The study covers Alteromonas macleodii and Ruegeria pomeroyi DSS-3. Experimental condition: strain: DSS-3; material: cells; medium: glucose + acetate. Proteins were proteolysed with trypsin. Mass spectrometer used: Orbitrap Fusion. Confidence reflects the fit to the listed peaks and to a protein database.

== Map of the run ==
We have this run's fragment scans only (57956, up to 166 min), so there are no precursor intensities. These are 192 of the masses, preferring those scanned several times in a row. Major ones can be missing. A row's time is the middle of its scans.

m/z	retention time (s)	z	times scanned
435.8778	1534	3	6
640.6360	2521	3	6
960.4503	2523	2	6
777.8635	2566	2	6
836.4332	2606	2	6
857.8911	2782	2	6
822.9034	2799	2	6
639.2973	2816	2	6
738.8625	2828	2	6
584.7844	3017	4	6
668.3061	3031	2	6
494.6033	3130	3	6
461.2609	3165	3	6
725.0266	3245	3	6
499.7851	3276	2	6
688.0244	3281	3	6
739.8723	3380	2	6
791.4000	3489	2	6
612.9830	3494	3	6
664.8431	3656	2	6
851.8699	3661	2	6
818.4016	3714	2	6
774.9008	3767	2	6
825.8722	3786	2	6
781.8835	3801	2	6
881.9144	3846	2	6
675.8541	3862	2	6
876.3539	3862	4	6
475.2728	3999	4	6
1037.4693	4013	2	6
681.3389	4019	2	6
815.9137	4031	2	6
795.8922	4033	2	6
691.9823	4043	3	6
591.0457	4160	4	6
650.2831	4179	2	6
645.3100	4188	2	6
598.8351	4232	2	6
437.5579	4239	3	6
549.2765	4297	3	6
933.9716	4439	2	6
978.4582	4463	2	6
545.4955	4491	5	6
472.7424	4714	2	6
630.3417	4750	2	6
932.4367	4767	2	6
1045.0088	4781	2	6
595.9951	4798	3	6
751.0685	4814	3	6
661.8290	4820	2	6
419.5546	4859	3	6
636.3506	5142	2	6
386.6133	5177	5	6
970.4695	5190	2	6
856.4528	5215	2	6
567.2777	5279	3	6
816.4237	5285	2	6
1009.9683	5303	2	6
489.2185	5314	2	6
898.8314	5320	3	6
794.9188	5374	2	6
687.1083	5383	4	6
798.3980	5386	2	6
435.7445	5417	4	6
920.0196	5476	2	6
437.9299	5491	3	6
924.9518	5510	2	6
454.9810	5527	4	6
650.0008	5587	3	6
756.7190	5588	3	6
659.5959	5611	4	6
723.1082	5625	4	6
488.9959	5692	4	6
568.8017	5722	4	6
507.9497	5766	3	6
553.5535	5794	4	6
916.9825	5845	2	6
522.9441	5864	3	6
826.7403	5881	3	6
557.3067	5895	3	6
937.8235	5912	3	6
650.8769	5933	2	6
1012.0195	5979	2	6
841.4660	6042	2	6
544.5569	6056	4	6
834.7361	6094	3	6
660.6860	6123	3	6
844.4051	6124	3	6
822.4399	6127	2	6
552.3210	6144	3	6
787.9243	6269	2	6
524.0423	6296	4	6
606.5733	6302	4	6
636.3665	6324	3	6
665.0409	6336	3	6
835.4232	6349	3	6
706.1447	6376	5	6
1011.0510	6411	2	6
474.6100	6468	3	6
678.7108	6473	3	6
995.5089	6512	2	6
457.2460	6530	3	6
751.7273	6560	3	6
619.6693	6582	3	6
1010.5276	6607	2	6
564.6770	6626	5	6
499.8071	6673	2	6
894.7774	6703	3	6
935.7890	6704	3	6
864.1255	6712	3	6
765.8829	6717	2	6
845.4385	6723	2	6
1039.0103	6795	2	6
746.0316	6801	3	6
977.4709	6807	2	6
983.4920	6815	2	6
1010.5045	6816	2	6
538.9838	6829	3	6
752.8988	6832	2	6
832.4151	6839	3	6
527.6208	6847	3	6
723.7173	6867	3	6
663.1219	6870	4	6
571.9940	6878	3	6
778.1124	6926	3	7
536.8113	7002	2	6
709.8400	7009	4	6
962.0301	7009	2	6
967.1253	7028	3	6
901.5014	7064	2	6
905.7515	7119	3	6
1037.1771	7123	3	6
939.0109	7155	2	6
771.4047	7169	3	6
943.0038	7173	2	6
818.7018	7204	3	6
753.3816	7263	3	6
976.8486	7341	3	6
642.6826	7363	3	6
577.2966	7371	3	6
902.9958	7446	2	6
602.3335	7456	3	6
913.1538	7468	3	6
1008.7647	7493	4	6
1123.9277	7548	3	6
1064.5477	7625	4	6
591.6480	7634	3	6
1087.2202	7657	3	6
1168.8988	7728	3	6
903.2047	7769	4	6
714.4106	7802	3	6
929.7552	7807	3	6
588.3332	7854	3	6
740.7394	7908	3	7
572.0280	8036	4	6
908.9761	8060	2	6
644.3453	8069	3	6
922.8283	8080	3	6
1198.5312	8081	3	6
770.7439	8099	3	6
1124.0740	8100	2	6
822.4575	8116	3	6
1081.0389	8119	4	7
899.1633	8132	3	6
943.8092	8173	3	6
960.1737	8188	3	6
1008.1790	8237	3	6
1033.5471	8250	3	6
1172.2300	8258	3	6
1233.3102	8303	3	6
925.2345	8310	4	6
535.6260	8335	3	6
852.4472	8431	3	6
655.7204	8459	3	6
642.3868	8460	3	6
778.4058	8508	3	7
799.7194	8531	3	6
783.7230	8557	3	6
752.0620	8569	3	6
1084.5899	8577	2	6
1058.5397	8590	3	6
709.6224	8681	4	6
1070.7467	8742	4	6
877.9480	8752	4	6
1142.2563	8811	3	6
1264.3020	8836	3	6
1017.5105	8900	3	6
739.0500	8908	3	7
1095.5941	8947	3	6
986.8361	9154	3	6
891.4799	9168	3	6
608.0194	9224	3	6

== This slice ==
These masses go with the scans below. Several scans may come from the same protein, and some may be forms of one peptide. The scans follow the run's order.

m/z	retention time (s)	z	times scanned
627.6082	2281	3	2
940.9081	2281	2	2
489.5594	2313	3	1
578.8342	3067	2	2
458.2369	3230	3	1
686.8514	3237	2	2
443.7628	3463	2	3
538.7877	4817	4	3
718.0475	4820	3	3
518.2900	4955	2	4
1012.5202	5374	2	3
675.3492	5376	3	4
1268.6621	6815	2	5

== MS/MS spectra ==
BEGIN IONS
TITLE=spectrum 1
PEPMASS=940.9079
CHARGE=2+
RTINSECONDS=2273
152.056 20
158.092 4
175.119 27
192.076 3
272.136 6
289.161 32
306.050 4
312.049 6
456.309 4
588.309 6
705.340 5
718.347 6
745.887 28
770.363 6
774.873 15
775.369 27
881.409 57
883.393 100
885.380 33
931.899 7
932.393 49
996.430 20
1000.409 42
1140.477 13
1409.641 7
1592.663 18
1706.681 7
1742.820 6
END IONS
Suggested sequence: DGANQRQDDYGGSVENR
Confidence: very likely, 90%
Lower-ranked matches: none in contention
Source protein: NADH-dependent flavin oxidoreductase, Oye family (SPO2615, Q5LQ81)
Interpreted peaks: 175.119 -> y1 | 289.161 -> y2 | 718.347 -> y7 | 881.409 -> y8 | 996.430 -> y9 | 883.393 -> y16++ | 885.380 -> b8 | 1000.409 -> b9 | 1592.663 -> b15 | 1706.681 -> b16 | 158.092 -> y1-NH3 | 272.136 -> y2-NH3 | 931.899 -> precursor-H2O++ | 932.393 -> precursor-NH3++

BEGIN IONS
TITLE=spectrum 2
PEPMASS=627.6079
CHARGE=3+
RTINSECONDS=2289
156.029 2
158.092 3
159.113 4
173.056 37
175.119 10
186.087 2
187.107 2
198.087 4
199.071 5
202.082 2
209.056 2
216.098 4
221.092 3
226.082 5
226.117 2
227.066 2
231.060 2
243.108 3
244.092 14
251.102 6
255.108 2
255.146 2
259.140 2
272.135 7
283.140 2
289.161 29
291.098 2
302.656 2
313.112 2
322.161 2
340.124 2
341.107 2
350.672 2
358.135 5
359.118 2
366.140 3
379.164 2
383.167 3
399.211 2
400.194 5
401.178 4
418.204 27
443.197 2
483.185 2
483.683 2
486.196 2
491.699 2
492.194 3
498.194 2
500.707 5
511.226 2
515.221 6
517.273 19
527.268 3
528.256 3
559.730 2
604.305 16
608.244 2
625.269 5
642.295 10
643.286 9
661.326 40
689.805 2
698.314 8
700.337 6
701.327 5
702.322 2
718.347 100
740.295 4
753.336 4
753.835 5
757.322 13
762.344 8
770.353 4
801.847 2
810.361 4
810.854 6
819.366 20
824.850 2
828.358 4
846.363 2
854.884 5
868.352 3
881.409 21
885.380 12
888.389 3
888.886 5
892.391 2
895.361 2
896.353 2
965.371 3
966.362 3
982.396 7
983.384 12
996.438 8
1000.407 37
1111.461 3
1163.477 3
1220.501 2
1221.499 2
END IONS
Same neutral mass as scan 1, in a different charge state and at about the same time. Recurring here: that scan's b8, b9, y1, y2, y7, y8 and y9.
Suggested sequence: DGANQRQDDYGGSVENR
Confidence: near certain, 99%
Lower-ranked matches: none in contention
Source protein: NADH-dependent flavin oxidoreductase, Oye family (SPO2615, Q5LQ81)
Interpreted peaks: 175.119 -> y1 | 289.161 -> y2 | 418.204 -> y3 | 517.273 -> y4 | 259.140 -> y4++ | 604.305 -> y5 | 302.656 -> y5++ | 661.326 -> y6 | 718.347 -> y7 | 881.409 -> y8 | 996.438 -> y9 | 1111.461 -> y10 | 698.314 -> y12++ | 762.344 -> y13++ | 819.366 -> y14++ | 854.884 -> y15++ | 173.056 -> b2 | 244.092 -> b3 | 358.135 -> b4 | 486.196 -> b5 | 642.295 -> b6 | 770.353 -> b7 | 885.380 -> b8 | 443.197 -> b8++ | 1000.407 -> b9 | 500.707 -> b9++ | 1163.477 -> b10 | 1220.501 -> b11 | 158.092 -> y1-NH3 | 272.135 -> y2-NH3 | 400.194 -> y3-H2O | 401.178 -> y3-NH3 | 322.161 -> y6-H2O++ | 700.337 -> y7-H2O | 701.327 -> y7-NH3 | 350.672 -> y7-H2O++ | 689.805 -> y12-NH3++ | 753.835 -> y13-NH3++ | 810.361 -> y14-H2O++ | 810.854 -> y14-NH3++ | 226.082 -> b3-H2O | 340.124 -> b4-H2O | 341.107 -> b4-NH3 | 625.269 -> b6-NH3 | 868.352 -> b8-NH3 | 982.396 -> b9-H2O | 983.384 -> b9-NH3 | 491.699 -> b9-H2O++ | 492.194 -> b9-NH3++ | 216.098 -> a3 | 159.113 -> SV-CO internal | 186.087 -> AN internal | 187.107 -> SV internal | 202.082 -> GGS internal | 221.092 -> YG internal | 231.060 -> DD internal | 243.108 -> NQ internal | 359.118 -> QDD internal | 399.211 -> NQR internal | 515.221 -> RQDD internal | 527.268 -> NQRQ internal | 1221.499 -> b11 iso1

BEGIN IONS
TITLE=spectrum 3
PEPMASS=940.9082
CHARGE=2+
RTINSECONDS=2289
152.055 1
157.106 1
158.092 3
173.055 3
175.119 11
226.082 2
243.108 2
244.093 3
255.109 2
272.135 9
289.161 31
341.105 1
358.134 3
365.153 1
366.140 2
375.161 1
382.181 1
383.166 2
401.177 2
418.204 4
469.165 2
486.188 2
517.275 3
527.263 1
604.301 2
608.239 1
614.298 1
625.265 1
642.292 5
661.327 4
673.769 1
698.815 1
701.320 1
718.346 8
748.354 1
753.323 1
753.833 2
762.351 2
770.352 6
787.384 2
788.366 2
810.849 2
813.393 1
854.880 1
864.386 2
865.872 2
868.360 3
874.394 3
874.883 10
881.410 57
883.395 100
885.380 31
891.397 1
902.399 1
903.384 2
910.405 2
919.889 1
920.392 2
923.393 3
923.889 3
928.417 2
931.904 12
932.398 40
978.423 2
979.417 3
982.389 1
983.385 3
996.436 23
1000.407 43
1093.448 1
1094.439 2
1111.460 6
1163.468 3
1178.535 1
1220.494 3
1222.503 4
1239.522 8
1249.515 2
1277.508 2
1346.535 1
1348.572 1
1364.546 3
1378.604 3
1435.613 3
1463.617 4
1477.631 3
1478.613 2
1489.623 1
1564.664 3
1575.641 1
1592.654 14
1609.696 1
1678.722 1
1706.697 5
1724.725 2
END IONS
Same neutral mass as scan 2, at another charge and at about the same time. The peaks in common include that scan's y5, y6, y7, y8, y9, y10, y13++ and y15++.
Suggested sequence: DGANQRQDDYGGSVENR
Confidence: near certain, 99%
Lower-ranked matches: none in contention
Source protein: NADH-dependent flavin oxidoreductase, Oye family (SPO2615, Q5LQ81)
Interpreted peaks: 175.119 -> y1 | 289.161 -> y2 | 418.204 -> y3 | 517.275 -> y4 | 604.301 -> y5 | 661.327 -> y6 | 718.346 -> y7 | 881.410 -> y8 | 996.436 -> y9 | 1111.460 -> y10 | 1239.522 -> y11 | 762.351 -> y13++ | 854.880 -> y15++ | 883.395 -> y16++ | 173.055 -> b2 | 244.093 -> b3 | 358.134 -> b4 | 486.188 -> b5 | 642.292 -> b6 | 770.352 -> b7 | 885.380 -> b8 | 1000.407 -> b9 | 1163.468 -> b10 | 1220.494 -> b11 | 1277.508 -> b12 | 1364.546 -> b13 | 1463.617 -> b14 | 1592.654 -> b15 | 1706.697 -> b16 | 157.106 -> y1-H2O | 158.092 -> y1-NH3 | 272.135 -> y2-NH3 | 401.177 -> y3-NH3 | 701.320 -> y7-NH3 | 864.386 -> y8-NH3 | 978.423 -> y9-H2O | 979.417 -> y9-NH3 | 1093.448 -> y10-H2O | 1094.439 -> y10-NH3 | 1222.503 -> y11-NH3 | 1378.604 -> y12-NH3 | 753.833 -> y13-NH3++ | 810.849 -> y14-NH3++ | 874.394 -> y16-H2O++ | 874.883 -> y16-NH3++ | 226.082 -> b3-H2O | 341.105 -> b4-NH3 | 469.165 -> b5-NH3 | 625.265 -> b6-NH3 | 753.323 -> b7-NH3 | 868.360 -> b8-NH3 | 982.389 -> b9-H2O | 983.385 -> b9-NH3 | 1346.535 -> b13-H2O | 673.769 -> b13-H2O++ | 1575.641 -> b15-NH3 | 614.298 -> a6 | 1249.515 -> a12 | 1435.613 -> a14 | 1564.664 -> a15 | 931.904 -> precursor-H2O++ | 932.398 -> precursor-NH3++ | 243.108 -> NQ internal

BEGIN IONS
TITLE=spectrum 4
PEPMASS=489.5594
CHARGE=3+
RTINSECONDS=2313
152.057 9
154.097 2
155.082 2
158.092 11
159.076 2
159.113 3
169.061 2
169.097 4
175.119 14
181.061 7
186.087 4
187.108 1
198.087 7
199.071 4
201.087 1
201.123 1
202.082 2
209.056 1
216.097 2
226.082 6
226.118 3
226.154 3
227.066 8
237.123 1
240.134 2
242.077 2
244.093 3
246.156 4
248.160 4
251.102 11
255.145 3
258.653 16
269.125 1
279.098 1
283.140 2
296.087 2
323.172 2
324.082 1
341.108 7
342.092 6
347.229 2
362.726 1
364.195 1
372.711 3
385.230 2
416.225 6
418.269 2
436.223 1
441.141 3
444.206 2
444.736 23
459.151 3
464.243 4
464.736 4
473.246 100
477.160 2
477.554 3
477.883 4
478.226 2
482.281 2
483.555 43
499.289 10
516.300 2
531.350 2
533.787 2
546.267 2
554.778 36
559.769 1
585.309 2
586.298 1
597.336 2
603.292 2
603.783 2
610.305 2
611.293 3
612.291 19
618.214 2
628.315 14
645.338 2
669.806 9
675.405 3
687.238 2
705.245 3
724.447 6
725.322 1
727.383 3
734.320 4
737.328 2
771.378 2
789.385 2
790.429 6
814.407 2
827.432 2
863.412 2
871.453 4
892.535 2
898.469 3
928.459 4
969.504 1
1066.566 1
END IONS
Suggested sequence: QDDYGGSVENRAR
Confidence: near certain, 99%
Lower-ranked matches: none in contention
Source protein: NADH-dependent flavin oxidoreductase, Oye family (SPO2615, Q5LQ81)
Interpreted peaks: 175.119 -> y1 | 246.156 -> y2 | 516.300 -> y4 | 258.653 -> y4++ | 645.338 -> y5 | 323.172 -> y5++ | 372.711 -> y6++ | 416.225 -> y7++ | 444.736 -> y8++ | 473.246 -> y9++ | 554.778 -> y10++ | 612.291 -> y11++ | 669.806 -> y12++ | 244.093 -> b2 | 158.092 -> y1-NH3 | 385.230 -> y3-NH3 | 628.315 -> y5-NH3 | 727.383 -> y6-NH3 | 364.195 -> y6-NH3++ | 436.223 -> y8-NH3++ | 928.459 -> y9-NH3 | 464.243 -> y9-H2O++ | 464.736 -> y9-NH3++ | 546.267 -> y10-NH3++ | 603.292 -> y11-H2O++ | 603.783 -> y11-NH3++ | 226.082 -> b2-H2O | 227.066 -> b2-NH3 | 341.108 -> b3-H2O | 342.092 -> b3-NH3 | 618.214 -> b6-H2O | 705.245 -> b7-H2O | 216.097 -> a2 | 483.555 -> precursor-H2O+++ | 159.113 -> SV-CO internal | 169.097 -> SV-H2O internal | 187.108 -> SV internal | 202.082 -> GGS internal | 251.102 -> DY-CO internal | 279.098 -> DY internal
Probably co-isolated: NADGSLAVTK (2+, m/z 488.26): 186.087 -> b2 | 248.160 -> y2 | 347.229 -> y3 | 418.269 -> y4 | 531.350 -> y5 | 675.405 -> y7 | 790.429 -> y8

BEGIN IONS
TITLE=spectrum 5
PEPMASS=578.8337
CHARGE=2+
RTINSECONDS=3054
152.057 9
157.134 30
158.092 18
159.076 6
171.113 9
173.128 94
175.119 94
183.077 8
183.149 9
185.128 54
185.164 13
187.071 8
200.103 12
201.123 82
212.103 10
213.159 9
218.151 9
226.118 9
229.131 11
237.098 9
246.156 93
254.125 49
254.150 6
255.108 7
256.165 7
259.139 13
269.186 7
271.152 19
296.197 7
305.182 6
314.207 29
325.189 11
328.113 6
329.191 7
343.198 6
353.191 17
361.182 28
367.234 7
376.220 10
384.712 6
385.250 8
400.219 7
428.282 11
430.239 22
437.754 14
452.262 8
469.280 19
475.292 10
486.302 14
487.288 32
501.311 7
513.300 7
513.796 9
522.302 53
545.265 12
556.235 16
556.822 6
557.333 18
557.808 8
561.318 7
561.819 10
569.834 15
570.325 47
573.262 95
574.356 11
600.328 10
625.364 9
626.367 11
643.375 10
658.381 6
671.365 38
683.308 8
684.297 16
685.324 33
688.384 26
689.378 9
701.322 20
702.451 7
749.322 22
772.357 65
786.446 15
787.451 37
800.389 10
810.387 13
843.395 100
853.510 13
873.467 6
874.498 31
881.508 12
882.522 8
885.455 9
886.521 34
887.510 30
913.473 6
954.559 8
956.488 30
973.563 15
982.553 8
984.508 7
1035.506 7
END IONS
Suggested sequence: NRVVMAPLTR
Confidence: near certain, 99%
Lower-ranked matches: none in contention
Source protein: NADH-dependent flavin oxidoreductase, Oye family (SPO2615, Q5LQ81)
Interpreted peaks: 175.119 -> y1 | 486.302 -> y4 | 557.333 -> y5 | 688.384 -> y6 | 787.451 -> y7 | 886.521 -> y8 | 271.152 -> b2 | 469.280 -> b4 | 600.328 -> b5 | 671.365 -> b6 | 384.712 -> b7++ | 881.508 -> b8 | 982.553 -> b9 | 158.092 -> y1-NH3 | 259.139 -> y2-NH3 | 513.300 -> y9-NH3++ | 254.125 -> b2-NH3 | 353.191 -> b3-NH3 | 452.262 -> b4-NH3 | 643.375 -> a6 | 954.559 -> a9 | 569.834 -> precursor-H2O++ | 570.325 -> precursor-NH3++
Probably co-isolated: LAVGDKVVASAK (2+, m/z 579.35): 185.128 -> b2 | 218.151 -> y2 | 305.182 -> y3 | 376.220 -> y4 | 574.356 -> y6 | 702.451 -> y7 | 853.510 -> b9 | 874.498 -> y9 | 973.563 -> y10

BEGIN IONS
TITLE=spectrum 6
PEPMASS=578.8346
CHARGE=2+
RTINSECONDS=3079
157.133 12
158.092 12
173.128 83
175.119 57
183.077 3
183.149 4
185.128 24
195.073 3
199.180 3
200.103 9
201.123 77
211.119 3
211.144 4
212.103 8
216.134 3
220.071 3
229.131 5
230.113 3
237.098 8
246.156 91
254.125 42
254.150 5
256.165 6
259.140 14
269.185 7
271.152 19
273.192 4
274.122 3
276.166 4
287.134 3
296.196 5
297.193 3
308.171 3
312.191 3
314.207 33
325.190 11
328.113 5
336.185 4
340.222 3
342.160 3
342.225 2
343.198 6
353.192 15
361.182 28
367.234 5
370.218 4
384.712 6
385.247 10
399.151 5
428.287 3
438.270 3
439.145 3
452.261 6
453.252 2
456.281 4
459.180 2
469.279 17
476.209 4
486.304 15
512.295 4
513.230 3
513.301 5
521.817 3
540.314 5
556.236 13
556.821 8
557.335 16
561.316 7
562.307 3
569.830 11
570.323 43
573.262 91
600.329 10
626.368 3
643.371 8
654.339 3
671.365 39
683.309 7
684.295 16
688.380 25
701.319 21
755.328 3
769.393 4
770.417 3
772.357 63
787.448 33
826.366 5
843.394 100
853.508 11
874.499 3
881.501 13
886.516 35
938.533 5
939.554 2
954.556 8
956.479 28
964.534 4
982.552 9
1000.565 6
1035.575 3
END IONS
The same precursor as scan 5 and at about the same time. The peaks in common include that scan's b8, b9, y1, y4, y5, y6, y7 and y8.
Suggested sequence: NRVVMAPLTR
Confidence: near certain, 99%
Lower-ranked matches: none in contention
Source protein: NADH-dependent flavin oxidoreductase, Oye family (SPO2615, Q5LQ81)
Interpreted peaks: 175.119 -> y1 | 276.166 -> y2 | 486.304 -> y4 | 557.335 -> y5 | 688.380 -> y6 | 787.448 -> y7 | 886.516 -> y8 | 521.817 -> y9++ | 271.152 -> b2 | 370.218 -> b3 | 600.329 -> b5 | 671.365 -> b6 | 336.185 -> b6++ | 384.712 -> b7++ | 881.501 -> b8 | 982.552 -> b9 | 158.092 -> y1-NH3 | 259.140 -> y2-NH3 | 540.314 -> y5-NH3 | 770.417 -> y7-NH3 | 513.301 -> y9-NH3++ | 254.125 -> b2-NH3 | 353.192 -> b3-NH3 | 452.261 -> b4-NH3 | 654.339 -> b6-NH3 | 964.534 -> b9-H2O | 342.225 -> a3 | 643.371 -> a6 | 853.508 -> a8 | 954.556 -> a9 | 569.830 -> precursor-H2O++ | 570.323 -> precursor-NH3++ | 312.191 -> PLT internal
Probably co-isolated: SLIAAQPDDAR (2+, m/z 578.80): 201.123 -> b2 | 246.156 -> y2 | 314.207 -> b3 | 361.182 -> y3 | 385.247 -> b4 | 456.281 -> b5 | 476.209 -> y4 | 573.262 -> y5 | 701.319 -> y6 | 772.357 -> y7 | 843.394 -> y8 | 956.479 -> y9

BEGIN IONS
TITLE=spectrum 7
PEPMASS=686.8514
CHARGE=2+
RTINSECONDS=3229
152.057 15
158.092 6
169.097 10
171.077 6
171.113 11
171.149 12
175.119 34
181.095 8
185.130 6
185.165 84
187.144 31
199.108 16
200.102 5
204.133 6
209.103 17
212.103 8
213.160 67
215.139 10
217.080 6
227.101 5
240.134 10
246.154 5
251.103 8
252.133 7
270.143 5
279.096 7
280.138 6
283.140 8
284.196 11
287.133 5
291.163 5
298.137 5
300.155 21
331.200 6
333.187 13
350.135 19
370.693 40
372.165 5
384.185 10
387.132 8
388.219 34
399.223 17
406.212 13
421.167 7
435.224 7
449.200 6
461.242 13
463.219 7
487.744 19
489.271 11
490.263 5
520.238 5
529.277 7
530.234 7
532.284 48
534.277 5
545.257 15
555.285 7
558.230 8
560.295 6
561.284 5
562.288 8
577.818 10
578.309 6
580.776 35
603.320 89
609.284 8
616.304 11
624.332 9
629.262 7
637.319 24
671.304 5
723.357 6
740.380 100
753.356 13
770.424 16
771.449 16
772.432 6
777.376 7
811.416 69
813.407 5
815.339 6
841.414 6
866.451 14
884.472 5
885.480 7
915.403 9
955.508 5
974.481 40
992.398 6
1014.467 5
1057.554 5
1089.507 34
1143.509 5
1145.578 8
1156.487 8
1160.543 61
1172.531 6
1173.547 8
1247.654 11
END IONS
Suggested sequence: VLADYAHAAQSAR
Confidence: near certain, 99%
Lower-ranked matches: none in contention
Source protein: NADH-dependent flavin oxidoreductase, Oye family (SPO2615, Q5LQ81)
Interpreted peaks: 175.119 -> y1 | 246.154 -> y2 | 333.187 -> y3 | 461.242 -> y4 | 532.284 -> y5 | 603.320 -> y6 | 740.380 -> y7 | 370.693 -> y7++ | 811.416 -> y8 | 406.212 -> y8++ | 974.481 -> y9 | 487.744 -> y9++ | 1089.507 -> y10 | 545.257 -> y10++ | 1160.543 -> y11 | 580.776 -> y11++ | 637.319 -> y12++ | 213.160 -> b2 | 284.196 -> b3 | 399.223 -> b4 | 562.288 -> b5 | 841.414 -> b8 | 158.092 -> y1-NH3 | 723.357 -> y7-NH3 | 1143.509 -> y11-NH3 | 185.165 -> a2 | 185.130 -> LA internal | 200.102 -> AQ internal | 209.103 -> AH internal | 251.103 -> DY-CO internal | 279.096 -> DY internal | 280.138 -> AHA internal | 287.133 -> AQS internal | 300.155 -> LAD internal | 350.135 -> ADY internal | 372.165 -> YAH internal | 463.219 -> LADY internal

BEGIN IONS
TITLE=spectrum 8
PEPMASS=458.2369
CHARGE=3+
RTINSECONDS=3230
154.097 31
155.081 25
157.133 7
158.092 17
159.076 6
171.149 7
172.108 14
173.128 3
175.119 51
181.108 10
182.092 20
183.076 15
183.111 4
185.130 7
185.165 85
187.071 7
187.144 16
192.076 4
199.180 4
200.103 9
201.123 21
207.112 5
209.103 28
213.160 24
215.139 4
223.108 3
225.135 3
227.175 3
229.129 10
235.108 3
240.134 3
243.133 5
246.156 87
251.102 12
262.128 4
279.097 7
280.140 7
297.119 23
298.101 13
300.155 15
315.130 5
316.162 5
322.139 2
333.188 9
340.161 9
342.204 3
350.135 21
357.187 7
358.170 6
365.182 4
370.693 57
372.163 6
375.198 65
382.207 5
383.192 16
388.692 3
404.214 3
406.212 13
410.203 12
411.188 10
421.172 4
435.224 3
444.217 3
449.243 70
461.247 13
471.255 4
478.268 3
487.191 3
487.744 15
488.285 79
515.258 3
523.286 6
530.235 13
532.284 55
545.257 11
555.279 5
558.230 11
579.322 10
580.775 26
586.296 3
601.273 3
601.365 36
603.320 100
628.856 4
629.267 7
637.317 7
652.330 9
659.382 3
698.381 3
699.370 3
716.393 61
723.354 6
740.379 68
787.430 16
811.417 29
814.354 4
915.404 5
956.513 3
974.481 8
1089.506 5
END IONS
The same neutral mass as scan 7, at another charge and at about the same time. The peaks in common include scan 7's y8, y8++, y9, y9++, y10, y10++, y11++ and y12++.
Suggested sequence: VLADYAHAAQSAR
Confidence: near certain, 99%
Lower-ranked matches: none in contention
Source protein: NADH-dependent flavin oxidoreductase, Oye family (SPO2615, Q5LQ81)
Interpreted peaks: 175.119 -> y1 | 246.156 -> y2 | 333.188 -> y3 | 461.247 -> y4 | 532.284 -> y5 | 603.320 -> y6 | 740.379 -> y7 | 370.693 -> y7++ | 811.417 -> y8 | 406.212 -> y8++ | 974.481 -> y9 | 487.744 -> y9++ | 1089.506 -> y10 | 545.257 -> y10++ | 580.775 -> y11++ | 637.317 -> y12++ | 213.160 -> b2 | 158.092 -> y1-NH3 | 229.129 -> y2-NH3 | 316.162 -> y3-NH3 | 444.217 -> y4-NH3 | 515.258 -> y5-NH3 | 586.296 -> y6-NH3 | 723.354 -> y7-NH3 | 185.165 -> a2 | 157.133 -> LA-CO internal | 159.076 -> SA internal | 172.108 -> AQ-CO internal | 181.108 -> AH-CO internal | 185.130 -> LA internal | 187.071 -> AD internal | 200.103 -> AQ internal | 207.112 -> YA-CO internal | 209.103 -> AH internal | 235.108 -> YA internal | 251.102 -> DY-CO internal | 279.097 -> DY internal | 280.140 -> AHA internal | 300.155 -> LAD internal | 350.135 -> ADY internal | 358.170 -> AAQS internal | 372.163 -> YAH internal | 421.172 -> ADYA internal | 487.191 -> DYAH internal

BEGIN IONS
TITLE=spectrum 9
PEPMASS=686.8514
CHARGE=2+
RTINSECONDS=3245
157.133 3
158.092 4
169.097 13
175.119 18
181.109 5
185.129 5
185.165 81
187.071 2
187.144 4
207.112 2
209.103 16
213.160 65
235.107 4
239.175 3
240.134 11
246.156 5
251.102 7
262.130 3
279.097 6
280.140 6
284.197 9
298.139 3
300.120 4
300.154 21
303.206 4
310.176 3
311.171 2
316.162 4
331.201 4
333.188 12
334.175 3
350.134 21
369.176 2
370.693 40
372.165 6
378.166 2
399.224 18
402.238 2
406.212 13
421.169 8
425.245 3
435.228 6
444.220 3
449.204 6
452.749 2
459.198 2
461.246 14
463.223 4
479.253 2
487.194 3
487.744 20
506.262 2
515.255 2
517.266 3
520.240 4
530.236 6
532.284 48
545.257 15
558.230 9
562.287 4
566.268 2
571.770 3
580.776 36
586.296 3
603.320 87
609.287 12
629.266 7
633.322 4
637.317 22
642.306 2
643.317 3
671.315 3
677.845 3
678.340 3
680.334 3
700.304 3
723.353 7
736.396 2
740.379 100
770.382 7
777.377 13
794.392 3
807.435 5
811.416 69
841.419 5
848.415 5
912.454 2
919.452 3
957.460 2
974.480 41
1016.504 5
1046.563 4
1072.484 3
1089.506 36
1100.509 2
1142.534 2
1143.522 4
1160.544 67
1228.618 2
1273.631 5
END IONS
Same precursor as scan 7 and at about the same time. The peaks in common include that scan's y8++, y9, y9++, y10, y10++, y11, y11++ and y12++.
Suggested sequence: VLADYAHAAQSAR
Confidence: near certain, 99%
Lower-ranked matches: none in contention
Source protein: NADH-dependent flavin oxidoreductase, Oye family (SPO2615, Q5LQ81)
Interpreted peaks: 175.119 -> y1 | 246.156 -> y2 | 333.188 -> y3 | 461.246 -> y4 | 532.284 -> y5 | 603.320 -> y6 | 740.379 -> y7 | 370.693 -> y7++ | 811.416 -> y8 | 406.212 -> y8++ | 974.480 -> y9 | 487.744 -> y9++ | 1089.506 -> y10 | 545.257 -> y10++ | 1160.544 -> y11 | 580.776 -> y11++ | 1273.631 -> y12 | 637.317 -> y12++ | 213.160 -> b2 | 284.197 -> b3 | 399.224 -> b4 | 562.287 -> b5 | 633.322 -> b6 | 770.382 -> b7 | 841.419 -> b8 | 912.454 -> b9 | 158.092 -> y1-NH3 | 316.162 -> y3-NH3 | 444.220 -> y4-NH3 | 515.255 -> y5-NH3 | 586.296 -> y6-NH3 | 723.353 -> y7-NH3 | 794.392 -> y8-NH3 | 957.460 -> y9-NH3 | 1072.484 -> y10-NH3 | 1142.534 -> y11-H2O | 1143.522 -> y11-NH3 | 571.770 -> y11-H2O++ | 185.165 -> a2 | 677.845 -> precursor-H2O++ | 678.340 -> precursor-NH3++ | 157.133 -> LA-CO internal | 181.109 -> AH-CO internal | 185.129 -> LA internal | 187.071 -> AD internal | 207.112 -> YA-CO internal | 209.103 -> AH internal | 235.107 -> YA internal | 251.102 -> DY-CO internal | 279.097 -> DY internal | 280.140 -> AHA internal | 300.154 -> LAD internal | 350.134 -> ADY internal | 372.165 -> YAH internal | 421.169 -> ADYA internal | 487.194 -> DYAH internal

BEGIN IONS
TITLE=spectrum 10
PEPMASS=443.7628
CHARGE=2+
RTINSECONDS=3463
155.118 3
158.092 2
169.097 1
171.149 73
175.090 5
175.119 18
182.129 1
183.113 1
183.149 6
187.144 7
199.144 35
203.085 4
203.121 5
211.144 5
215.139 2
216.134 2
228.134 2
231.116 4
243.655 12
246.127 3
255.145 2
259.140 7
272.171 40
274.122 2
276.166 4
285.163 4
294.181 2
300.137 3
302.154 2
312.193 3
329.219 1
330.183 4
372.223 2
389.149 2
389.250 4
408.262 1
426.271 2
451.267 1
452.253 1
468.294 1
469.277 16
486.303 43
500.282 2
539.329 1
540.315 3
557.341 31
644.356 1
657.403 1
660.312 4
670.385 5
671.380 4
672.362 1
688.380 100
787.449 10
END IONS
Against scan 5, the neutral mass is about 270.14 Da lighter. The peaks in common include that scan's y1, y4, y5, y6 and y7. Moved by the same mass: that scan's b4 to 199.144 (b2 here), b5 to 330.183 (b3 here).
Suggested sequence: VVMAPLTR
Confidence: near certain, 99%
Lower-ranked matches: none in contention
Source protein: NADH-dependent flavin oxidoreductase, Oye family (SPO2615, Q5LQ81)
Interpreted peaks: 175.119 -> y1 | 276.166 -> y2 | 389.250 -> y3 | 486.303 -> y4 | 243.655 -> y4++ | 557.341 -> y5 | 688.380 -> y6 | 787.449 -> y7 | 199.144 -> b2 | 330.183 -> b3 | 158.092 -> y1-NH3 | 259.140 -> y2-NH3 | 372.223 -> y3-NH3 | 468.294 -> y4-H2O | 469.277 -> y4-NH3 | 539.329 -> y5-H2O | 540.315 -> y5-NH3 | 171.149 -> a2 | 169.097 -> AP internal | 175.090 -> MA-CO internal | 183.149 -> PL-CO internal | 187.144 -> LT-CO internal | 203.085 -> MA internal | 203.121 -> VM-CO internal | 211.144 -> PL internal | 215.139 -> LT internal | 231.116 -> VM internal | 294.181 -> PLT-H2O internal | 300.137 -> MAP internal | 302.154 -> VMA internal | 312.193 -> PLT internal

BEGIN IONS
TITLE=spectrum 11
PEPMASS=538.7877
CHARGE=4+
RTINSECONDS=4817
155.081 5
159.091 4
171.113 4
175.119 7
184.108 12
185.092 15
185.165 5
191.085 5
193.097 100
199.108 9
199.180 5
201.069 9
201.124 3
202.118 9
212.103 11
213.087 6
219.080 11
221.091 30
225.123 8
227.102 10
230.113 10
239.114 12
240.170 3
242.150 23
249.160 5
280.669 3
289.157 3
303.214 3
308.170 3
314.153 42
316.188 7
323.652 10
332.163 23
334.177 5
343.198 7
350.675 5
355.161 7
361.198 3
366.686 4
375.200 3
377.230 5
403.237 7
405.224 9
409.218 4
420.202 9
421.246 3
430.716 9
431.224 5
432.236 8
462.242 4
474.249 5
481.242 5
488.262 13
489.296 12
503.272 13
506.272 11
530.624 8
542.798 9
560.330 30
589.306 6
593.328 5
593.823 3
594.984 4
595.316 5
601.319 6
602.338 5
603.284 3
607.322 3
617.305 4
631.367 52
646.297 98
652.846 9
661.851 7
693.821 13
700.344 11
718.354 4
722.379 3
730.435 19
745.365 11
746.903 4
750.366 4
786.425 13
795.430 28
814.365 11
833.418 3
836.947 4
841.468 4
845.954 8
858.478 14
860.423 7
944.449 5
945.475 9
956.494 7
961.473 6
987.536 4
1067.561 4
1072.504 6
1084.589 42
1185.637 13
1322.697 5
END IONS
Suggested sequence: GYIQTPGIHTPEQVAAWRK
Confidence: near certain, 99%
Lower-ranked matches: none in contention
Source protein: NADH-dependent flavin oxidoreductase, Oye family (SPO2615, Q5LQ81)
Interpreted peaks: 303.214 -> y2 | 489.296 -> y3 | 560.330 -> y4 | 280.669 -> y4++ | 631.367 -> y5 | 316.188 -> y5++ | 730.435 -> y6 | 987.536 -> y8 | 1084.589 -> y9 | 542.798 -> y9++ | 1185.637 -> y10 | 1322.697 -> y11 | 661.851 -> y11++ | 746.903 -> y13++ | 795.430 -> y14++ | 530.624 -> y14+++ | 845.954 -> y15++ | 221.091 -> b2 | 334.177 -> b3 | 841.468 -> y7-NH3 | 1067.561 -> y9-NH3 | 652.846 -> y11-H2O++ | 786.425 -> y14-H2O++ | 836.947 -> y15-H2O++ | 193.097 -> a2 | 155.081 -> PG internal | 171.113 -> GI internal | 199.108 -> TP internal | 202.118 -> QT-CO internal | 212.103 -> QT-H2O internal | 227.102 -> PE internal | 230.113 -> QT internal | 239.114 -> HT internal | 242.150 -> IQ internal | 308.170 -> GIH internal | 343.198 -> IQT internal | 355.161 -> PEQ internal | 405.224 -> PGIH internal | 409.218 -> GIHT internal | 506.272 -> PGIHT internal | 159.091 -> Imm-W

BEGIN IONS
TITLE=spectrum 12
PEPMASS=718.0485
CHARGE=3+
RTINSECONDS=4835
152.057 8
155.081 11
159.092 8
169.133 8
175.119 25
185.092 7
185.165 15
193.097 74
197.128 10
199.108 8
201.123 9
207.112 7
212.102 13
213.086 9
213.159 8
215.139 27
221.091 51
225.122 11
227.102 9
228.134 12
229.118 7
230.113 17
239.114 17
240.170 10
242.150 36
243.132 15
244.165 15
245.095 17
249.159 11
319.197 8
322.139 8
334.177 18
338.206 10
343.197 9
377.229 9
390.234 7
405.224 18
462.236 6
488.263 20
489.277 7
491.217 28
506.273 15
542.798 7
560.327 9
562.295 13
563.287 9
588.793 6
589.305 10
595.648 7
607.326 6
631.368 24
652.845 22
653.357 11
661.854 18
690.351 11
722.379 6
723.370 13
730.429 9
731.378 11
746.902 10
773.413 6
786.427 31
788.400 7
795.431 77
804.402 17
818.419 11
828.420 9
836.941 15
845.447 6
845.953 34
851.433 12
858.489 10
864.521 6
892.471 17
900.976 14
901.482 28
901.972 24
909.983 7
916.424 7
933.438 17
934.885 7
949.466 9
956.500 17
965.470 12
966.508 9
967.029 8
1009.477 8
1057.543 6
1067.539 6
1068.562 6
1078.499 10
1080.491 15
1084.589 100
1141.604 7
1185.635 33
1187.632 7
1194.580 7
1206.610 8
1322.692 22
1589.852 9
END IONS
The same neutral mass as scan 11, in a different charge state and at about the same time. Shared peaks include that scan's y9, y9++, y10, y11, y11++, y13++, y14++ and y15++.
Suggested sequence: GYIQTPGIHTPEQVAAWRK
Confidence: near certain, 99%
Lower-ranked matches: none in contention
Source protein: NADH-dependent flavin oxidoreductase, Oye family (SPO2615, Q5LQ81)
Interpreted peaks: 560.327 -> y4 | 631.368 -> y5 | 730.429 -> y6 | 858.489 -> y7 | 1084.589 -> y9 | 542.798 -> y9++ | 1185.635 -> y10 | 1322.692 -> y11 | 661.854 -> y11++ | 746.902 -> y13++ | 1589.852 -> y14 | 795.431 -> y14++ | 845.953 -> y15++ | 909.983 -> y16++ | 221.091 -> b2 | 334.177 -> b3 | 462.236 -> b4 | 563.287 -> b5 | 652.845 -> y11-H2O++ | 786.427 -> y14-H2O++ | 836.941 -> y15-H2O++ | 900.976 -> y16-H2O++ | 788.400 -> b15-NH3++ | 193.097 -> a2 | 155.081 -> PG internal | 199.108 -> TP internal | 212.102 -> QT-H2O internal | 227.102 -> PE internal | 228.134 -> QV internal | 230.113 -> QT internal | 239.114 -> HT internal | 242.150 -> IQ internal | 343.197 -> IQT internal | 405.224 -> PGIH internal | 506.273 -> PGIHT internal | 159.092 -> Imm-W | 901.482 -> y16-H2O++ iso1

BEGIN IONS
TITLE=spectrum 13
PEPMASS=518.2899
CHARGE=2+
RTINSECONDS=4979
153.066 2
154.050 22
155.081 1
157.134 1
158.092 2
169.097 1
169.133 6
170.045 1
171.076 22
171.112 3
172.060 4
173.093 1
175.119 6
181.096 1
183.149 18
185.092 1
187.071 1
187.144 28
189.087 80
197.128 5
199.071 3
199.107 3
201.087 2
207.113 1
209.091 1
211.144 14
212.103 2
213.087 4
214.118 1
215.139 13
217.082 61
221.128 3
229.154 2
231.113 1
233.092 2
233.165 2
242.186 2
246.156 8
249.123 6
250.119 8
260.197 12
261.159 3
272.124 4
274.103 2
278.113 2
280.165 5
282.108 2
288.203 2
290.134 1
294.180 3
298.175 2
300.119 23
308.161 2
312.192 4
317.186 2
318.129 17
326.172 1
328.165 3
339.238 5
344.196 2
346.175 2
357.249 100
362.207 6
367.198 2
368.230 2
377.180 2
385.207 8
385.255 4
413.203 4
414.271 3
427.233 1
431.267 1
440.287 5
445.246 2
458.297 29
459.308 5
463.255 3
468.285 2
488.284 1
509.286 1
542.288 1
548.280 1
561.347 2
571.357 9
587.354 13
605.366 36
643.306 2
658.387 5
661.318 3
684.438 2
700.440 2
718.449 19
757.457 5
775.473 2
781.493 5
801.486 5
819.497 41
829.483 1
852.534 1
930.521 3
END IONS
Suggested sequence: SETLFTPLK
Confidence: near certain, 99%
Lower-ranked matches: none in contention
Source protein: NADH-dependent flavin oxidoreductase, Oye family (SPO2615, Q5LQ81)
Interpreted peaks: 260.197 -> y2 | 357.249 -> y3 | 458.297 -> y4 | 605.366 -> y5 | 718.449 -> y6 | 819.497 -> y7 | 217.082 -> b2 | 318.129 -> b3 | 242.186 -> y2-H2O | 339.238 -> y3-H2O | 440.287 -> y4-H2O | 587.354 -> y5-H2O | 294.180 -> y5-H2O++ | 700.440 -> y6-H2O | 801.486 -> y7-H2O | 930.521 -> y8-H2O | 199.071 -> b2-H2O | 300.119 -> b3-H2O | 413.203 -> b4-H2O | 661.318 -> b6-H2O | 189.087 -> a2 | 290.134 -> a3 | 509.286 -> precursor-H2O++ | 171.112 -> TP-CO internal | 181.096 -> TP-H2O internal | 183.149 -> PL-CO internal | 187.144 -> TL-CO internal | 197.128 -> TL-H2O internal | 199.107 -> TP internal | 211.144 -> PL internal | 215.139 -> TL internal | 221.128 -> FT-CO internal | 231.113 -> FT-H2O internal | 233.165 -> LF-CO internal | 249.123 -> FT internal | 261.159 -> LF internal | 312.192 -> TPL internal | 328.165 -> FTP-H2O internal | 344.196 -> TLF-H2O internal | 346.175 -> FTP internal | 362.207 -> TLF internal | 463.255 -> TLFT internal

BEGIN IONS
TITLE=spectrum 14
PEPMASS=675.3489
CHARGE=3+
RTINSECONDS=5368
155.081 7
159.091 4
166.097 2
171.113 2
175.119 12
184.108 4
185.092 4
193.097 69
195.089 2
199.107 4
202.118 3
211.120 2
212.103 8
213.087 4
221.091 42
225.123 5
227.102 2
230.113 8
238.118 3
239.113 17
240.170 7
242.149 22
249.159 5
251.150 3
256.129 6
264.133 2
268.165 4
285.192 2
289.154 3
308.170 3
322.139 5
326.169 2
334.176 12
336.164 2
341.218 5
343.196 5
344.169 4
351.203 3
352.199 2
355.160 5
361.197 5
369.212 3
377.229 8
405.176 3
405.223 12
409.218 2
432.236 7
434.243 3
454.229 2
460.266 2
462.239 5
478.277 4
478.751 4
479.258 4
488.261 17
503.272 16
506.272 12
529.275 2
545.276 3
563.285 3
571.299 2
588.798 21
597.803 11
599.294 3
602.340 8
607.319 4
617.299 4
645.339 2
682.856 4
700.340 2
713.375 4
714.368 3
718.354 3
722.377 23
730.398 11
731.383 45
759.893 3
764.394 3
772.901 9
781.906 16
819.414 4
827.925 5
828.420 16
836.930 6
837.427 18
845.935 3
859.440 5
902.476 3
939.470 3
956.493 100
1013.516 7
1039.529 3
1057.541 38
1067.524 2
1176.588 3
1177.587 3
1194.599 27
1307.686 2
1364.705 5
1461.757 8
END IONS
Compared with scan 11, the neutral mass is about 128.10 Da lighter. Recurring here: that scan's b2 and b3. Moved by the same mass: scan 11's y2 to 175.119 (y1 here), y3 to 361.197 (y2 here), y4 to 432.236 (y3 here), y5 to 503.272 (y4 here), y6 to 602.340 (y5 here).
Suggested sequence: GYIQTPGIHTPEQVAAWR
Confidence: near certain, 99%
Lower-ranked matches: none in contention
Source protein: NADH-dependent flavin oxidoreductase, Oye family (SPO2615, Q5LQ81)
Interpreted peaks: 175.119 -> y1 | 361.197 -> y2 | 432.236 -> y3 | 503.272 -> y4 | 602.340 -> y5 | 730.398 -> y6 | 859.440 -> y7 | 956.493 -> y8 | 478.751 -> y8++ | 1057.541 -> y9 | 529.275 -> y9++ | 1194.599 -> y10 | 597.803 -> y10++ | 1307.686 -> y11 | 1364.705 -> y12 | 682.856 -> y12++ | 1461.757 -> y13 | 731.383 -> y13++ | 781.906 -> y14++ | 845.935 -> y15++ | 902.476 -> y16++ | 221.091 -> b2 | 334.176 -> b3 | 563.285 -> b5 | 344.169 -> y2-NH3 | 713.375 -> y6-NH3 | 939.470 -> y8-NH3 | 1039.529 -> y9-H2O | 1176.588 -> y10-H2O | 588.798 -> y10-H2O++ | 645.339 -> y11-H2O++ | 722.377 -> y13-H2O++ | 772.901 -> y14-H2O++ | 836.930 -> y15-H2O++ | 837.427 -> y15-NH3++ | 545.276 -> b5-H2O | 193.097 -> a2 | 155.081 -> PG internal | 171.113 -> GI internal | 199.107 -> TP internal | 202.118 -> QT-CO internal | 211.120 -> HT-CO internal | 212.103 -> QT-H2O internal | 227.102 -> PE internal | 230.113 -> QT internal | 238.118 -> TPG-H2O internal | 239.113 -> HT internal | 242.149 -> IQ internal | 251.150 -> IH internal | 256.129 -> TPG internal | 268.165 -> PGI internal | 308.170 -> GIH internal | 336.164 -> HTP internal | 343.196 -> IQT internal | 352.199 -> IHT internal | 355.160 -> PEQ internal | 369.212 -> TPGI internal | 405.223 -> PGIH internal | 409.218 -> GIHT internal | 454.229 -> PEQV internal | 506.272 -> PGIHT internal | 159.091 -> Imm-W | 1177.587 -> y10-H2O iso1

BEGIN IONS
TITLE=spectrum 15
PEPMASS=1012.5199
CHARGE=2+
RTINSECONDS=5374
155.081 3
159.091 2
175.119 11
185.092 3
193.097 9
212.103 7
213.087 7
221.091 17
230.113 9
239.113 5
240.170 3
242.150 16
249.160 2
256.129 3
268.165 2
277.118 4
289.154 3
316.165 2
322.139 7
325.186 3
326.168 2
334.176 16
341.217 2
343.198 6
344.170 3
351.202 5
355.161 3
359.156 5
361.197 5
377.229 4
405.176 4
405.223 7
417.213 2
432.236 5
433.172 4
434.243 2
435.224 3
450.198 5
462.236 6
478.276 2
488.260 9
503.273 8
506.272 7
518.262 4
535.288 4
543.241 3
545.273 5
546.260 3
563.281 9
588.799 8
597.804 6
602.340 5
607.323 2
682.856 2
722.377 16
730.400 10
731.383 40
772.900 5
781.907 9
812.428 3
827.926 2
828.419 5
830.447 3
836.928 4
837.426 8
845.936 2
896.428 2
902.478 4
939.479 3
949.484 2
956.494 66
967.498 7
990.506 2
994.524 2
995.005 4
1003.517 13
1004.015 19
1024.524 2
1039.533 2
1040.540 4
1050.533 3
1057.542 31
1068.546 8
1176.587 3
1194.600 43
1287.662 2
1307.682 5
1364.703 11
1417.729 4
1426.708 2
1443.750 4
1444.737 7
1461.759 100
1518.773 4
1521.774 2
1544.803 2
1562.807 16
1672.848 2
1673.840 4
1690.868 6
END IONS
The same neutral mass as scan 14, in a different charge state and at about the same time. Recurring here: scan 14's y11, y12, y12++, y13, y13++, y14++, y15++ and y16++.
Suggested sequence: GYIQTPGIHTPEQVAAWR
Confidence: near certain, 99%
Lower-ranked matches: none in contention
Source protein: NADH-dependent flavin oxidoreductase, Oye family (SPO2615, Q5LQ81)
Interpreted peaks: 175.119 -> y1 | 361.197 -> y2 | 432.236 -> y3 | 503.273 -> y4 | 602.340 -> y5 | 730.400 -> y6 | 956.494 -> y8 | 1057.542 -> y9 | 1194.600 -> y10 | 597.804 -> y10++ | 1307.682 -> y11 | 1364.703 -> y12 | 682.856 -> y12++ | 1461.759 -> y13 | 731.383 -> y13++ | 1562.807 -> y14 | 781.907 -> y14++ | 1690.868 -> y15 | 845.936 -> y15++ | 902.478 -> y16++ | 221.091 -> b2 | 334.176 -> b3 | 462.236 -> b4 | 563.281 -> b5 | 830.447 -> b8 | 967.498 -> b9 | 1068.546 -> b10 | 1521.774 -> b14 | 344.170 -> y2-NH3 | 1039.533 -> y9-H2O | 1176.587 -> y10-H2O | 588.799 -> y10-H2O++ | 1443.750 -> y13-H2O | 1444.737 -> y13-NH3 | 722.377 -> y13-H2O++ | 1544.803 -> y14-H2O | 772.900 -> y14-H2O++ | 1672.848 -> y15-H2O | 1673.840 -> y15-NH3 | 836.928 -> y15-H2O++ | 837.426 -> y15-NH3++ | 316.165 -> b3-H2O | 545.273 -> b5-H2O | 546.260 -> b5-NH3 | 812.428 -> b8-H2O | 949.484 -> b9-H2O | 1050.533 -> b10-H2O | 193.097 -> a2 | 434.243 -> a4 | 535.288 -> a5 | 1003.517 -> precursor-H2O++ | 1004.015 -> precursor-NH3++ | 155.081 -> PG internal | 212.103 -> QT-H2O internal | 230.113 -> QT internal | 239.113 -> HT internal | 242.150 -> IQ internal | 256.129 -> TPG internal | 268.165 -> PGI internal | 325.186 -> IQT-H2O internal | 343.198 -> IQT internal | 355.161 -> PEQ internal | 405.223 -> PGIH internal | 506.272 -> PGIHT internal | 159.091 -> Imm-W

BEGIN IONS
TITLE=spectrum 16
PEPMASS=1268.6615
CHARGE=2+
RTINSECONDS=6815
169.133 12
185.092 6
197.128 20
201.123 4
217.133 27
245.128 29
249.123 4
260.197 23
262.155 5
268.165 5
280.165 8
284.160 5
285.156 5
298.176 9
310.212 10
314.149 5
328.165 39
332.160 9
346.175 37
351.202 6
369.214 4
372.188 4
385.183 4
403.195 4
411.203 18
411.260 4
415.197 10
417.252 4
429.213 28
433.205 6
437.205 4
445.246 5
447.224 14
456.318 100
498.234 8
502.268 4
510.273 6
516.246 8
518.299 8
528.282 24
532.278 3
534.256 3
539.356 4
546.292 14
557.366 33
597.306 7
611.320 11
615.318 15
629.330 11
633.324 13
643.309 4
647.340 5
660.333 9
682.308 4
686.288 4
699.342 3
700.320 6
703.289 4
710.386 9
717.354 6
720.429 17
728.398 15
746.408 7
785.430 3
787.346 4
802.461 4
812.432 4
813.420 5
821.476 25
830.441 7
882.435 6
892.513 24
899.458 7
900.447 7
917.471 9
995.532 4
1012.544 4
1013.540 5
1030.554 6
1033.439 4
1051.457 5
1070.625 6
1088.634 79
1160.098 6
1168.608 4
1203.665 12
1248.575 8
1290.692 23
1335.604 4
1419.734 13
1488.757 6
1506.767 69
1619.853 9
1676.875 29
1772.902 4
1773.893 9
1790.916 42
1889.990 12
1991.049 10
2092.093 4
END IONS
Suggested sequence: LSPFTTVNGISESDPVATYTPVIK
Confidence: near certain, 99%
Lower-ranked matches: none in contention
Source protein: NADH-dependent flavin oxidoreductase, Oye family (SPO2615, Q5LQ81)
Interpreted peaks: 260.197 -> y2 | 456.318 -> y4 | 557.366 -> y5 | 720.429 -> y6 | 821.476 -> y7 | 892.513 -> y8 | 1088.634 -> y10 | 1203.665 -> y11 | 1290.692 -> y12 | 1419.734 -> y13 | 1506.767 -> y14 | 1619.853 -> y15 | 1676.875 -> y16 | 1790.916 -> y17 | 1889.990 -> y18 | 1991.049 -> y19 | 2092.093 -> y20 | 1168.608 -> y22++ | 201.123 -> b2 | 298.176 -> b3 | 445.246 -> b4 | 546.292 -> b5 | 647.340 -> b6 | 746.408 -> b7 | 917.471 -> b9 | 1030.554 -> b10 | 539.356 -> y5-H2O | 1070.625 -> y10-H2O | 1488.757 -> y14-H2O | 1772.902 -> y17-H2O | 1773.893 -> y17-NH3 | 1160.098 -> y22-NH3++ | 280.165 -> b3-H2O | 528.282 -> b5-H2O | 629.330 -> b6-H2O | 728.398 -> b7-H2O | 899.458 -> b9-H2O | 900.447 -> b9-NH3 | 1012.544 -> b10-H2O | 417.252 -> a4 | 518.299 -> a5 | 169.133 -> PV-CO internal | 185.092 -> SP internal | 197.128 -> PV internal | 217.133 -> PF-CO internal | 245.128 -> PF internal | 249.123 -> FT internal | 268.165 -> PVA internal | 285.156 -> NGI internal | 310.212 -> PVI internal | 314.149 -> SPF-H2O internal | 328.165 -> PFT-H2O internal | 332.160 -> SPF internal | 346.175 -> PFT internal | 369.214 -> PVAT internal | 372.188 -> TVNG internal | 411.260 -> TPVI internal | 433.205 -> SPFT internal | 437.205 -> ATYT internal | 447.224 -> PFTT internal | 532.278 -> PVATY internal | 633.324 -> PVATYT internal | 660.333 -> PFTTVN internal | 1013.540 -> b10-H2O iso1

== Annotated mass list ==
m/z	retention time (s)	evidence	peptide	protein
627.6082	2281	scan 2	DGANQRQDDYGGSVENR	NADH-dependent flavin oxidoreductase, Oye family (Q5LQ81)
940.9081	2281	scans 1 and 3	DGANQRQDDYGGSVENR	NADH-dependent flavin oxidoreductase, Oye family (Q5LQ81)
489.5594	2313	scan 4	QDDYGGSVENRAR	NADH-dependent flavin oxidoreductase, Oye family (Q5LQ81)
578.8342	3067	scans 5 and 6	NRVVMAPLTR	NADH-dependent flavin oxidoreductase, Oye family (Q5LQ81)
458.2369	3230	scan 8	VLADYAHAAQSAR	NADH-dependent flavin oxidoreductase, Oye family (Q5LQ81)
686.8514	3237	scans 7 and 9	VLADYAHAAQSAR	NADH-dependent flavin oxidoreductase, Oye family (Q5LQ81)
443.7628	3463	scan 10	VVMAPLTR	NADH-dependent flavin oxidoreductase, Oye family (Q5LQ81)
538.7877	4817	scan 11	GYIQTPGIHTPEQVAAWRK	NADH-dependent flavin oxidoreductase, Oye family (Q5LQ81)
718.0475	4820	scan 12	GYIQTPGIHTPEQVAAWRK	NADH-dependent flavin oxidoreductase, Oye family (Q5LQ81)
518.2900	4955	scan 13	SETLFTPLK	NADH-dependent flavin oxidoreductase, Oye family (Q5LQ81)
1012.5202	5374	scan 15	GYIQTPGIHTPEQVAAWR	NADH-dependent flavin oxidoreductase, Oye family (Q5LQ81)
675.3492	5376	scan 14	GYIQTPGIHTPEQVAAWR	NADH-dependent flavin oxidoreductase, Oye family (Q5LQ81)
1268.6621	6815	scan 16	LSPFTTVNGISESDPVATYTPVIK	NADH-dependent flavin oxidoreductase, Oye family (Q5LQ81)

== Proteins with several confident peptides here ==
- Scans 1, 2, 3, 4, 5, 6, 7, 8, 9, 10, 11, 12, 13, 14, 15 and 16: 9 peptides of NADH-dependent flavin oxidoreductase, Oye family (SPO2615, Q5LQ81). These scans cover residues 2-10, 18-27, 67-85, 154-166, 189-207 and 229-252 of its 358 residues.